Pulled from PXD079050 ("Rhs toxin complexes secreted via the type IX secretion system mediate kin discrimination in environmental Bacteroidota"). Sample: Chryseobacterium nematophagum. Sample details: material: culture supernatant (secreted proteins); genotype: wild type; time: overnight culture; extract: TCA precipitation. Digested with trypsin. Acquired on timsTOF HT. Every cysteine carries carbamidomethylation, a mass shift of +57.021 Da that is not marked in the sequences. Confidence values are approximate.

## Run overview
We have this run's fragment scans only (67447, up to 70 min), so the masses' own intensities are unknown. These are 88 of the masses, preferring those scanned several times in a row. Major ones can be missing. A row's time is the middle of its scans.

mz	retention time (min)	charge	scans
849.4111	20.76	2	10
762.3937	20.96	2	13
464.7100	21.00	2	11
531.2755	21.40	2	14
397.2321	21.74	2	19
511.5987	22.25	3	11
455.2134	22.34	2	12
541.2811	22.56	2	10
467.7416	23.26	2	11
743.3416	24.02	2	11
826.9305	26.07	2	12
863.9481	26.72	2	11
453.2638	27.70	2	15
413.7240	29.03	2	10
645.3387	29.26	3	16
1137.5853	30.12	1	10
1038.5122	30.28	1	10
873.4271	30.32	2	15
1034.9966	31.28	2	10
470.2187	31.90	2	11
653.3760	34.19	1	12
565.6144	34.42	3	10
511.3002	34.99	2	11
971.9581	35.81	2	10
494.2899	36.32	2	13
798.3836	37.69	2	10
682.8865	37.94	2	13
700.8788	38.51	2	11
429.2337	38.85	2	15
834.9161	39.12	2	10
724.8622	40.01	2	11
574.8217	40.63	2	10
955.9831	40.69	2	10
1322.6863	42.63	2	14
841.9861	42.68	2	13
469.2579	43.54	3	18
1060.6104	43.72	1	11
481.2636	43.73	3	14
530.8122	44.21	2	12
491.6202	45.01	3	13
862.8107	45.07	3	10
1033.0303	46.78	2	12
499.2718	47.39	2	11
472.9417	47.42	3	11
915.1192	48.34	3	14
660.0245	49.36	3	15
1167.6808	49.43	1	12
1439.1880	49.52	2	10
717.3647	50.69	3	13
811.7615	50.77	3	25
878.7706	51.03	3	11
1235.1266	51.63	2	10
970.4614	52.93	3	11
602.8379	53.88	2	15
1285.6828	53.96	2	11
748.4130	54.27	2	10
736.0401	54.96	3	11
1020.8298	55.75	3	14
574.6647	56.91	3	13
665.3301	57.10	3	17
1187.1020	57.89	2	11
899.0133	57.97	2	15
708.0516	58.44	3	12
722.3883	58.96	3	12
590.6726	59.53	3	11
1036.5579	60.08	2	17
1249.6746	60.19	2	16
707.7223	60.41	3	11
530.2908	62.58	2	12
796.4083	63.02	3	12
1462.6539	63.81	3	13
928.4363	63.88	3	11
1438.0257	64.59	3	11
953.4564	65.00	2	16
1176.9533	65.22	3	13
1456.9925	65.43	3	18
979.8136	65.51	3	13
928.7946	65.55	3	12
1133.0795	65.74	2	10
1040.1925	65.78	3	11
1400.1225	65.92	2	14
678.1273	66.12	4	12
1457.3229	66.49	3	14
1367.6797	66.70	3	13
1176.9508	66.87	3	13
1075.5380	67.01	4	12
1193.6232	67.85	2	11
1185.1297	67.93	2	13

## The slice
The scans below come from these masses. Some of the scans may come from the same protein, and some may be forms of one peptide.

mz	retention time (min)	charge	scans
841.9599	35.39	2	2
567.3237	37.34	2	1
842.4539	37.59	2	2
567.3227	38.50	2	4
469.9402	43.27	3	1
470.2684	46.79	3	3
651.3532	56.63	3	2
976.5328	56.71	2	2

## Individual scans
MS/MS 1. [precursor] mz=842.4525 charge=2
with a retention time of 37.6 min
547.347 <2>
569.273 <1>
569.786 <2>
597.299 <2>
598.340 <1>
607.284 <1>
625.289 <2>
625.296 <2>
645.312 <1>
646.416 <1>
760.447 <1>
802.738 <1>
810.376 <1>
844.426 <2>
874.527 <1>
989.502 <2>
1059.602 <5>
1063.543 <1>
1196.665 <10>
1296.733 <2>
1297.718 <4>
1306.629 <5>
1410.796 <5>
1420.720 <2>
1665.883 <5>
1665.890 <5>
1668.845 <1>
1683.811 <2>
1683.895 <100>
Explained peaks: y5+ 547.347, y6+ +V 646.416, y8+ +IN(deam) 874.527, y10+ +GQ 1059.602, y11+ +H 1196.665, y12+ +T 1297.718, y13+ +I 1410.796, b6+ 625.296, b8+ +GQ 810.376, b6-H2O+ 607.284, b14-H2O+ 1420.720, a6+ 597.299, parent+ 1683.895
Best candidate: SGEITHGQIN(deam)VSTLVK
Reliability: leaning
Competing matches: none
Protein: T9SS C-terminal target domain-containing protein (D1632_15930, A0A3M7L8W7), if the peptide is right

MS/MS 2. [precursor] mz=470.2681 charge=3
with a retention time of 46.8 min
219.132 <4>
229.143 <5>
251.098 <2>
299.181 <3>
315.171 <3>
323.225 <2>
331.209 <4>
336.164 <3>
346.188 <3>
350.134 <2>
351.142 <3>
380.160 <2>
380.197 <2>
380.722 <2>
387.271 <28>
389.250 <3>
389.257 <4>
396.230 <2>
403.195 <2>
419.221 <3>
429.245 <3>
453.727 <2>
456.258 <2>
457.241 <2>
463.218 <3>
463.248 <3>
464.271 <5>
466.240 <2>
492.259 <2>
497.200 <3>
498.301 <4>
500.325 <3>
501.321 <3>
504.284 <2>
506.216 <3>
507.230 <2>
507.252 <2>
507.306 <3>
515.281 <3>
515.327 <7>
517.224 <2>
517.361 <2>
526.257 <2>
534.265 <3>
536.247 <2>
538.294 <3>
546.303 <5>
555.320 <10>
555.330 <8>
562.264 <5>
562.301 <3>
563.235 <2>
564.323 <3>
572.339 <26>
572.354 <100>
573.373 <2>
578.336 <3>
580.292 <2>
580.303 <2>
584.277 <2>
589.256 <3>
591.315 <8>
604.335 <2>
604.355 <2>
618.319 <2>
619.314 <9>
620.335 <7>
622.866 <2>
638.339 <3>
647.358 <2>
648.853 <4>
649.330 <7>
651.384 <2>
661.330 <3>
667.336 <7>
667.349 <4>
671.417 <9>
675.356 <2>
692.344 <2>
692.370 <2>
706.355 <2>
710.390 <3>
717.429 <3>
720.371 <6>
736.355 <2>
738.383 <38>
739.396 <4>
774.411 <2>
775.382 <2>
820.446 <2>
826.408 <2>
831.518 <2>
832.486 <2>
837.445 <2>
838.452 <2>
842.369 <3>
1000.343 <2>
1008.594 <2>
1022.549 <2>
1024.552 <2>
Explained peaks: y3+ +LVR 387.271, y4+ +Q 515.327, y5+ +G 572.354, y6+ +V 671.417, y8++ +N(deam)A 429.245, b3+ +FKL 389.257, b5+ +YN(deam) 667.349, b6+ +A 738.383, b7+ +V 837.445, b7++ 419.221, b9+ +GQ 1022.549, y4-NH3+ 498.301, y5-NH3+ 555.320, b5-H2O+ 649.330, b6-H2O+ 720.371, a6+ 710.390, parent-H2O+++ 464.271, internal YN(deam)A 350.134, internal LYN(deam)A 463.218, b7+ 13C 838.452
Best candidate: FKLYN(deam)AVGQLVR
Reliability: confident
Competing matches: none
Protein: T9SS C-terminal target domain-containing protein (D1632_15930, A0A3M7L8W7)

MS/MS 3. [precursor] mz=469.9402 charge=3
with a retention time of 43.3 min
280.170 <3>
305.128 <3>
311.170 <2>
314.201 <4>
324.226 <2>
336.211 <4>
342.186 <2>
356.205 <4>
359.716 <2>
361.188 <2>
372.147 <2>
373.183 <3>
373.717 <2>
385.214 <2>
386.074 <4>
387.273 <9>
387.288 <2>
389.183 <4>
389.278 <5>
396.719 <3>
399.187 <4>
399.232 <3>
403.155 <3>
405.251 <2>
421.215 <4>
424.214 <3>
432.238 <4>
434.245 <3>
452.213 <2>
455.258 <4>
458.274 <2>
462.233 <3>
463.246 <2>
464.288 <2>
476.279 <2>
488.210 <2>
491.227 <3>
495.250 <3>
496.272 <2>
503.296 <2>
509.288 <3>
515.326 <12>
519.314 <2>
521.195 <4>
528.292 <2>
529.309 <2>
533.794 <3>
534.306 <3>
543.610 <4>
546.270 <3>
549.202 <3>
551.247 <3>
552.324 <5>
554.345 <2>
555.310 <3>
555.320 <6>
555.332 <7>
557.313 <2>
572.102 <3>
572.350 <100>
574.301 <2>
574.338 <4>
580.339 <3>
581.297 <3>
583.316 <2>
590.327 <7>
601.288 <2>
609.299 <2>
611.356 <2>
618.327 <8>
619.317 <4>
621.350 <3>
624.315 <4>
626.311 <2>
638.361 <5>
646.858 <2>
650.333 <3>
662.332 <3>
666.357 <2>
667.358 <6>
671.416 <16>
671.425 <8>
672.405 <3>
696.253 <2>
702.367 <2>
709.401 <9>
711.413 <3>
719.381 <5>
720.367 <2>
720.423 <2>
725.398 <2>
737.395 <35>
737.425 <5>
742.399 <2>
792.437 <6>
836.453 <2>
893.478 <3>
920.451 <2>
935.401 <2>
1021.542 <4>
Compared with scan 2, this peptide measures about 0.98 Da lighter. Shared peaks include scan 2's y3+, y4+, y5+ and y6+. Moved by the same mass: scan 2's b5+ to 666.357, b6+ to 737.395, b7+ to 836.453.
Explained peaks: y3+ +LVR 387.273, y4+ +Q 515.326, y5+ +G 572.350, y6+ +V 671.416, y6++ 336.211, b5+ 666.357, b6+ +A 737.395, b7+ +V 836.453, b8+ +G 893.478, b9+ +Q 1021.542, y5-NH3+ 555.320, b4-H2O+ 534.306, b6-H2O+ 719.381, b6-NH3+ 720.367, a5+ 638.361, a6+ 709.401, internal KLY 405.251, internal LYNA 462.233
Best candidate: FKLYNAVGQLVR
Reliability: confident
Competing matches: none
Protein: T9SS C-terminal target domain-containing protein (D1632_15930, A0A3M7L8W7)

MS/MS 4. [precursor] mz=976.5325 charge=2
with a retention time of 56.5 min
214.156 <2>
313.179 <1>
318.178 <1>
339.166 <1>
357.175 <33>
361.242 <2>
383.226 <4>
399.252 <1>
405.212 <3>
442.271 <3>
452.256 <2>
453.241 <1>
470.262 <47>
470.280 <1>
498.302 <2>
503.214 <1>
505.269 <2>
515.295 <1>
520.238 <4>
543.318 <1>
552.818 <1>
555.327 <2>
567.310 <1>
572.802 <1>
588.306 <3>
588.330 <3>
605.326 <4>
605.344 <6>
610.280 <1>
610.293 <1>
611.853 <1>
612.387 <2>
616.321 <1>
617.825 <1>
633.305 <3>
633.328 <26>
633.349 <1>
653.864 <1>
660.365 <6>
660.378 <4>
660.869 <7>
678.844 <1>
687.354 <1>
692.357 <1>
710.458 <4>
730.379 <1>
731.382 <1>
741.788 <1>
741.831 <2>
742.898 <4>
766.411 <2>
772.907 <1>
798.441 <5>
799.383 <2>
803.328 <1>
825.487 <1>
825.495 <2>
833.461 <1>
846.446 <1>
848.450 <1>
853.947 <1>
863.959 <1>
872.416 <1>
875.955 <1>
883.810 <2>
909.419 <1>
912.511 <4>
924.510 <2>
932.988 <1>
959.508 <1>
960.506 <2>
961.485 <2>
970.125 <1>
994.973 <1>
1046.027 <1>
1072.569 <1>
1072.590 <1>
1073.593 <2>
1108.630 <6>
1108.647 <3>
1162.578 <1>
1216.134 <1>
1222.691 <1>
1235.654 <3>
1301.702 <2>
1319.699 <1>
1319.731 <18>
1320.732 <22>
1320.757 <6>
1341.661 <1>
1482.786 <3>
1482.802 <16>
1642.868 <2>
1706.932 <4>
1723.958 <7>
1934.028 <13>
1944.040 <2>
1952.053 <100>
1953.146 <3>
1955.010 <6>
Explained peaks: y3+ +ITK 361.242, y4+ +H 498.302, y6+ +VL 710.458, y7+ +D 825.487, y8+ +S 912.511, y10+ +PV 1108.630, y11+ +N 1222.691, y11++ 611.853, y12+ +P 1319.731, y12++ 660.365, y13+ +Y 1482.802, y14++ +L 798.441, y15+ +Q 1723.958, b3+ +DIQ 357.175, b4+ +L 470.262, b5+ +Y 633.328, b6+ +P 730.379, b12+ 1341.661, y12-H2O+ 1301.702, y15-NH3+ 1706.932, y15-NH3++ 853.947, b3-H2O+ 339.166, b4-H2O+ 452.256, b4-NH3+ 453.241, a5+ 605.326, parent+ 1952.053, internal QLY 405.212, internal PNPVSD 610.280, y12++ 13C 660.869, y12+ 13C 1320.732
Best candidate: DIQLYPNPVSDVLHITK
Reliability: confident
Competing matches: none
Protein: T9SS C-terminal target domain-containing protein (D1632_15930, A0A3M7L8W7)

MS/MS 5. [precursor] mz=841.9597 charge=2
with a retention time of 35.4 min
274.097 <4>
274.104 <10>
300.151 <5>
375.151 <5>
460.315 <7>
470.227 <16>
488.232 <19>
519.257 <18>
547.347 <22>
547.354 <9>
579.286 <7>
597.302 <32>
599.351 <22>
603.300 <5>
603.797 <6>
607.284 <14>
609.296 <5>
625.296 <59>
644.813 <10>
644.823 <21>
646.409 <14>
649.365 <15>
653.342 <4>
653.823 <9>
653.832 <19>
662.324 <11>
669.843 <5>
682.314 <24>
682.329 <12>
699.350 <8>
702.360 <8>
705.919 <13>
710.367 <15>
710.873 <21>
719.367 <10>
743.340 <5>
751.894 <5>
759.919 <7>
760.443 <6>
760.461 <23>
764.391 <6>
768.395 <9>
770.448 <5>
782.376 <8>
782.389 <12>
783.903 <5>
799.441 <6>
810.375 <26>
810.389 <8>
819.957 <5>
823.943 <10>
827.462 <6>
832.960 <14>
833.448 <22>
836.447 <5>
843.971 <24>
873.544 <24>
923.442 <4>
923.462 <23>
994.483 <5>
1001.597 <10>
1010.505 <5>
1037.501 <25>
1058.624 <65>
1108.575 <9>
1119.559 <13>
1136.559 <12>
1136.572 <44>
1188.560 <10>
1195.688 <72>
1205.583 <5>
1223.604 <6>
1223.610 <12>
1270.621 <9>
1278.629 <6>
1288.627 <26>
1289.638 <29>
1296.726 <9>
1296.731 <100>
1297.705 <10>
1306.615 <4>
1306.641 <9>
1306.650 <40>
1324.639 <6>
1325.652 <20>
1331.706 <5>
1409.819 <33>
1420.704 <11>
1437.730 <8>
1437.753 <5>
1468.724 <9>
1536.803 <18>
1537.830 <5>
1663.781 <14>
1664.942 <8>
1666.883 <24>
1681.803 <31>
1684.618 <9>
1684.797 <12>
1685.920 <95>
Explained peaks: y4+ 460.315, y5+ +S 547.347, y6+ +V 646.409, y7+ +N 760.461, y8+ +I 873.544, y9+ +Q 1001.597, y10+ +G 1058.624, y11+ +H 1195.688, y12+ +T 1296.726, y13+ +I 1409.819, b3+ +SGE 274.104, b5+ +IT 488.232, b6+ +H 625.296, b7+ +G 682.314, b8+ +Q 810.375, b9+ +I 923.462, b10+ +N 1037.501, b10++ 519.257, b11+ +V 1136.572, b12+ +S 1223.604, b13+ +T 1324.639, b14+ +L 1437.730, b14++ 719.367, b15+ +V 1536.803, b5-H2O+ 470.227, b6-H2O+ 607.284, b11-NH3+ 1119.559, b12-H2O+ 1205.583, b12-H2O++ 603.300, b12-NH3++ 603.797, b13-H2O+ 1306.641, b13-H2O++ 653.823, b14-NH3+ 1420.704, b14-H2O++ 710.367, a6+ 597.302, a8+ 782.376, a11+ 1108.575, parent-H2O++ 832.960, parent-NH3++ 833.448, b14-H2O++ 13C 710.873
Best candidate: SGEITHGQINVSTLVK
Reliability: confident
Competing matches: none
Protein: T9SS C-terminal target domain-containing protein (D1632_15930, A0A3M7L8W7)

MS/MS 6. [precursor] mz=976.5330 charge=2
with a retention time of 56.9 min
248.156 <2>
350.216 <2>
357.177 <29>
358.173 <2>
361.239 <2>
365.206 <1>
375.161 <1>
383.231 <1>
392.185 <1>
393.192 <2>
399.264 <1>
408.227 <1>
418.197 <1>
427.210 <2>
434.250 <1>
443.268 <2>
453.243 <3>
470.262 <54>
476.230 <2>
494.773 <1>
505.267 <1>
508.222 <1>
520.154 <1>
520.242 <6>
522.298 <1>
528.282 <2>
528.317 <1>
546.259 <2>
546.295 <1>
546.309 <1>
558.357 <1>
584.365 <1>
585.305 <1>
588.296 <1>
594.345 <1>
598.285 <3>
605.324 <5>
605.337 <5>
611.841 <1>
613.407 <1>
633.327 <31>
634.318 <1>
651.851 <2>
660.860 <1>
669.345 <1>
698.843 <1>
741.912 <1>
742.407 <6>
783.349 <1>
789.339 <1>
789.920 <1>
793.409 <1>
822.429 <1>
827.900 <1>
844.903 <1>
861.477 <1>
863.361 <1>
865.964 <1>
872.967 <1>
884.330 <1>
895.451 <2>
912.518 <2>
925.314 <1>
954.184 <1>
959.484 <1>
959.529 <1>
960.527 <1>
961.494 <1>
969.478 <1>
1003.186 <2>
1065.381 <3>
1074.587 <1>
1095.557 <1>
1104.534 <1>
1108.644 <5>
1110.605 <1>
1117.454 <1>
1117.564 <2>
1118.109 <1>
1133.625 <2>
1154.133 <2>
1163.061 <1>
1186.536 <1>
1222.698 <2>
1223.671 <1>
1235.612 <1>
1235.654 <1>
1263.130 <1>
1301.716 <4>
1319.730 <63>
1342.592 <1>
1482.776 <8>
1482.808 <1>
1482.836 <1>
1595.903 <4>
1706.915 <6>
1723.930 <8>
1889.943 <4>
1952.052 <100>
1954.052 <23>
Same precursor as scan 4 and at about the same time. The peaks in common include scan 4's y3+, y8+, y10+, y11+, y11++, y12+, y13+ and y15+.
Explained peaks: y2+ +TK 248.156, y3+ +I 361.239, y8+ 912.518, y10+ +PV 1108.644, y11+ +N 1222.698, y11++ 611.841, y12+ +P 1319.730, y13+ +Y 1482.808, y13++ 741.912, y14+ +L 1595.903, y15+ +Q 1723.930, b3+ +DIQ 357.177, b4+ +L 470.262, b5+ +Y 633.327, y10-NH3++ 546.309, y12-H2O+ 1301.716, y12-NH3++ 651.851, y14-NH3++ 789.920, y15-NH3+ 1706.915, b4-NH3+ 453.243, parent+ 1952.052, internal PNPV 408.227
Best candidate: DIQLYPNPVSDVLHITK
Reliability: confident
Competing matches: none
Protein: T9SS C-terminal target domain-containing protein (D1632_15930, A0A3M7L8W7)

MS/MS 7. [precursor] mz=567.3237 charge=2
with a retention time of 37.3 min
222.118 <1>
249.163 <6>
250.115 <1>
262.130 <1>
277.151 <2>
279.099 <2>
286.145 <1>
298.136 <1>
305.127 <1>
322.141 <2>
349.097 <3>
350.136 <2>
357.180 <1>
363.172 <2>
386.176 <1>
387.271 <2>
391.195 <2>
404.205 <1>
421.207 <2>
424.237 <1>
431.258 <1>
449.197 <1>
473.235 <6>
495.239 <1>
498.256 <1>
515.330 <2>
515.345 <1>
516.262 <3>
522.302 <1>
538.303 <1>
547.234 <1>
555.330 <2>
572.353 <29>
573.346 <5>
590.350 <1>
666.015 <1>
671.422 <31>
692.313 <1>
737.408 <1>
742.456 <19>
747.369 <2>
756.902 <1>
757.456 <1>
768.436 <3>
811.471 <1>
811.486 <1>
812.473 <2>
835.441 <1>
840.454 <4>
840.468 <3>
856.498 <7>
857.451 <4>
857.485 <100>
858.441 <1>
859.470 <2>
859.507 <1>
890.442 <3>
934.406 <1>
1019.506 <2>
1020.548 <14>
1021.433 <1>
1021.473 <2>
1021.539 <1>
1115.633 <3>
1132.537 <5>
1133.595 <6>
Relative to scan 2, this peptide measures about 275.15 Da lighter. Recurring here: scan 2's y3+, y4+, y5+ and y6+.
Explained peaks: y3+ +LVR 387.271, y4+ +Q 515.330, y5+ +G 572.353, y6+ +V 671.422, y7+ +A 742.456, y8+ +N(deam) 857.485, y9+ +Y 1020.548, b2+ +LY 277.151, b7+ 747.369, y5-NH3+ 555.330, y8-NH3+ 840.454, a2+ 249.163, internal YN(deam) 279.099, internal YN(deam)A 350.136
Best candidate: LYN(deam)AVGQLVR
Reliability: confident
Competing matches: none
Protein: T9SS C-terminal target domain-containing protein (D1632_15930, A0A3M7L8W7)

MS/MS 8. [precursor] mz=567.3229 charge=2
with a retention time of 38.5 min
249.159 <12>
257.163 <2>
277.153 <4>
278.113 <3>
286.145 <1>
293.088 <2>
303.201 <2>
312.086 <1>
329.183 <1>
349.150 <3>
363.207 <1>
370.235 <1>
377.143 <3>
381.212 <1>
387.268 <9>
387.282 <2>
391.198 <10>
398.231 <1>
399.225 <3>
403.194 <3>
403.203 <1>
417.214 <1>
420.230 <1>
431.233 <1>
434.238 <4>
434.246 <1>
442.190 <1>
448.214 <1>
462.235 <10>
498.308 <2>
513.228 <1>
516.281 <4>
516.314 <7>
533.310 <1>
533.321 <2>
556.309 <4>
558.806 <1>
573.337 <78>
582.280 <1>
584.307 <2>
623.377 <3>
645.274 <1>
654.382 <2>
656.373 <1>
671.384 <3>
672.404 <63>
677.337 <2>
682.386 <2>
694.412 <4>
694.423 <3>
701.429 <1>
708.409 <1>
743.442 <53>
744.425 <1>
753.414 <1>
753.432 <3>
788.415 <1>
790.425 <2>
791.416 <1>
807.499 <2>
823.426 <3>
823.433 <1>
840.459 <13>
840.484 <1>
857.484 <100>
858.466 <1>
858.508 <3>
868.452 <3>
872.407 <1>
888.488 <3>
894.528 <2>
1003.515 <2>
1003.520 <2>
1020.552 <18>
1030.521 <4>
Same precursor as scan 7. A modification may sit on another residue here, which would move the fragments between the two sites. Recurring here: scan 7's b2+, y3+, y8+ and y9+.
Explained peaks: y3+ +LVR 387.268, y4+ +Q(deam) 516.314, y5+ +G 573.337, y6+ +V 672.404, y7+ +A 743.442, y8+ +N 857.484, y9+ +Y 1020.552, b2+ +LY 277.153, b3+ +N 391.198, b4+ +A 462.235, y2-NH3+ 257.163, y5-NH3+ 556.309, y8-NH3+ 840.459, y9-NH3+ 1003.520, a2+ 249.159, a3+ 363.207, a4+ 434.238, parent-NH3++ 558.806, internal YN 278.113, internal YNA 349.150, internal VGQ(deam)L 399.225
Best candidate: LYNAVGQ(deam)LVR
Reliability: confident
Competing matches: none
Protein: T9SS C-terminal target domain-containing protein (D1632_15930, A0A3M7L8W7)

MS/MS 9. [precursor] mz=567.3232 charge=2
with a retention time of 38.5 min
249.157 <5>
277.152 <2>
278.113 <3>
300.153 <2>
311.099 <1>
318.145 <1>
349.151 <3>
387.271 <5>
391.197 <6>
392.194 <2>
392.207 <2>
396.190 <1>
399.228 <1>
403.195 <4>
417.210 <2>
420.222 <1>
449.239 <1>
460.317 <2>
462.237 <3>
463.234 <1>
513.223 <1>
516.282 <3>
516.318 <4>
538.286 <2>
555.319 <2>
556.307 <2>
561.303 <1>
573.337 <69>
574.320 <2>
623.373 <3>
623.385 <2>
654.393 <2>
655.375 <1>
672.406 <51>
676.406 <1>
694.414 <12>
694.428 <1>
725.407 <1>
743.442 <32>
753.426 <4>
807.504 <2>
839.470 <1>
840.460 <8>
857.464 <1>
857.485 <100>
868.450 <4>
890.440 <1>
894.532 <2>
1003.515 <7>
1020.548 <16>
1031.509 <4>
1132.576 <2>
The same precursor as scan 8 and at about the same time. Recurring here: that scan's b4+, y3+, y4+, y5+, y6+, y7+, y8+ and y9+.
Explained peaks: y3+ +LVR 387.271, y4+ +Q(deam) 516.318, y5+ +G 573.337, y6+ +V 672.406, y7+ +A 743.442, y8+ +N 857.485, y9+ +Y 1020.548, b2+ +LY 277.152, b3+ +N 391.197, b4+ +A 462.237, b5+ +V 561.303, y5-NH3+ 556.307, y6-NH3+ 655.375, y8-NH3+ 840.460, y9-NH3+ 1003.515, a2+ 249.157, internal YN 278.113, internal GQ(deam)L 300.153, internal YNA 349.151
Best candidate: LYNAVGQ(deam)LVR
Reliability: confident
Competing matches: none
Protein: T9SS C-terminal target domain-containing protein (D1632_15930, A0A3M7L8W7)

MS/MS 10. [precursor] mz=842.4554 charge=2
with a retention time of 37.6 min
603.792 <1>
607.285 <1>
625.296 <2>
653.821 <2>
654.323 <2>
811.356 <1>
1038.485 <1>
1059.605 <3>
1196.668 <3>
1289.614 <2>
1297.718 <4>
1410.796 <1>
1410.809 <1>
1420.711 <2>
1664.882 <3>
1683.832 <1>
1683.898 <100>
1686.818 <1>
Compared with scan 5, this peptide measures about 0.99 Da heavier. Shared peaks include that scan's b6+. Shifted by that mass: scan 5's b8+ to 811.356, b10+ to 1038.485, y10+ to 1059.605, y11+ to 1196.668, y12+ to 1297.718.
Explained peaks: y10+ 1059.605, y11+ +H 1196.668, y12+ +T 1297.718, y13+ +I 1410.796, b6+ 625.296, b8+ +GQ(deam) 811.356, b10+ +IN 1038.485, b6-H2O+ 607.285, b12-H2O++ 603.792, b13-H2O++ 654.323, b14-H2O+ 1420.711, parent+ 1683.898
Best candidate: SGEITHGQ(deam)INVSTLVK
Reliability: fairly confident
Competing matches: none
Protein: T9SS C-terminal target domain-containing protein (D1632_15930, A0A3M7L8W7)

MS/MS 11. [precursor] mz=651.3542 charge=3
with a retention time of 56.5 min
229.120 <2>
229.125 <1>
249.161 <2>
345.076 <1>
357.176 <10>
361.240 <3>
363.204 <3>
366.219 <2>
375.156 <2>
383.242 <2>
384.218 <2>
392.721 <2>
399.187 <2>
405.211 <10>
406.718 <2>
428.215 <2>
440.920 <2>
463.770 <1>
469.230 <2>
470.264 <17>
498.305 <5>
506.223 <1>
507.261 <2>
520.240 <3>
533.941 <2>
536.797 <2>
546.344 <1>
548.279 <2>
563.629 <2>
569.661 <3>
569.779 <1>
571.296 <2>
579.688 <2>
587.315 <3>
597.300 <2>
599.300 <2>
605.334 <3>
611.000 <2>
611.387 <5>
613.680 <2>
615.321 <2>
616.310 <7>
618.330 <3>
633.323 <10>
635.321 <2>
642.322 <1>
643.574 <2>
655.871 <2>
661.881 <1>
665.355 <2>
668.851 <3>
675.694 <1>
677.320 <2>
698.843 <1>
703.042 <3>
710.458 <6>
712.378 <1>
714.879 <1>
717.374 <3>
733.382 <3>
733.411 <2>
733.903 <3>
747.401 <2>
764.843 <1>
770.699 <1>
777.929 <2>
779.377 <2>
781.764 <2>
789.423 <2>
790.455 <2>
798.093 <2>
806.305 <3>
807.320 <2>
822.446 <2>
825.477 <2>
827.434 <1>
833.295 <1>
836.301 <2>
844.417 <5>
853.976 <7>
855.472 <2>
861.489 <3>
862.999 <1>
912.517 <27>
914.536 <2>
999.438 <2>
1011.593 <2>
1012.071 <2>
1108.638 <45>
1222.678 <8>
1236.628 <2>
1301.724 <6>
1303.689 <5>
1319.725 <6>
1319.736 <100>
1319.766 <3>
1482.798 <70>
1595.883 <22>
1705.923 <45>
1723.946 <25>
The same neutral mass as scan 4, at another charge and at about the same time. Shared peaks include scan 4's y6+, y7+, y8+, y10+, y11+, y12+, y13+ and y15+.
Explained peaks: y3+ +ITK 361.240, y4+ +H 498.305, y5+ +L 611.387, y6+ +V 710.458, y7+ +D 825.477, y8+ +S 912.517, y9+ +V 1011.593, y10+ +P 1108.638, y11+ +N 1222.678, y12+ +P 1319.736, y13+ +Y 1482.798, y14+ +L 1595.883, y15+ +Q 1723.946, b2+ +DI 229.120, b3+ +Q 357.176, b4+ +L 470.264, b5+ +Y 633.323, b7+ +PN 844.417, y12-H2O+ 1301.724, y13-NH3++ 733.382, y15-H2O+ 1705.923, y15-NH3++ 853.976, b5-H2O+ 615.321, b6-H2O+ 712.378, a5+ 605.334, internal PVSD 399.187, internal QLY 405.211
Best candidate: DIQLYPNPVSDVLHITK
Reliability: confident
Competing matches: none
Protein: T9SS C-terminal target domain-containing protein (D1632_15930, A0A3M7L8W7)

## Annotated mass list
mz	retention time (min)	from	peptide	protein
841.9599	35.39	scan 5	SGEITHGQINVSTLVK	T9SS C-terminal target domain-containing protein (A0A3M7L8W7)
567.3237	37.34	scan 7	LYN(deam)AVGQLVR	T9SS C-terminal target domain-containing protein (A0A3M7L8W7)
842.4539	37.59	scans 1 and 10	SGEITHGQ(deam)INVSTLVK	T9SS C-terminal target domain-containing protein (A0A3M7L8W7)
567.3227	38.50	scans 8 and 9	LYNAVGQ(deam)LVR	T9SS C-terminal target domain-containing protein (A0A3M7L8W7)
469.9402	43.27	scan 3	FKLYNAVGQLVR	T9SS C-terminal target domain-containing protein (A0A3M7L8W7)
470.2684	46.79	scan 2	FKLYN(deam)AVGQLVR	T9SS C-terminal target domain-containing protein (A0A3M7L8W7)
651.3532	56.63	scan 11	DIQLYPNPVSDVLHITK	T9SS C-terminal target domain-containing protein (A0A3M7L8W7)
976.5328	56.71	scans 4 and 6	DIQLYPNPVSDVLHITK	T9SS C-terminal target domain-containing protein (A0A3M7L8W7)

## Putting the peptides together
- Scans 2, 3, 4, 5, 6, 7, 8, 9, 10 and 11: 4 peptides of T9SS C-terminal target domain-containing protein (D1632_15930, A0A3M7L8W7). These scans cover residues 896-912 and 919-946 of its 968 residues. Scan 1 may belong here too.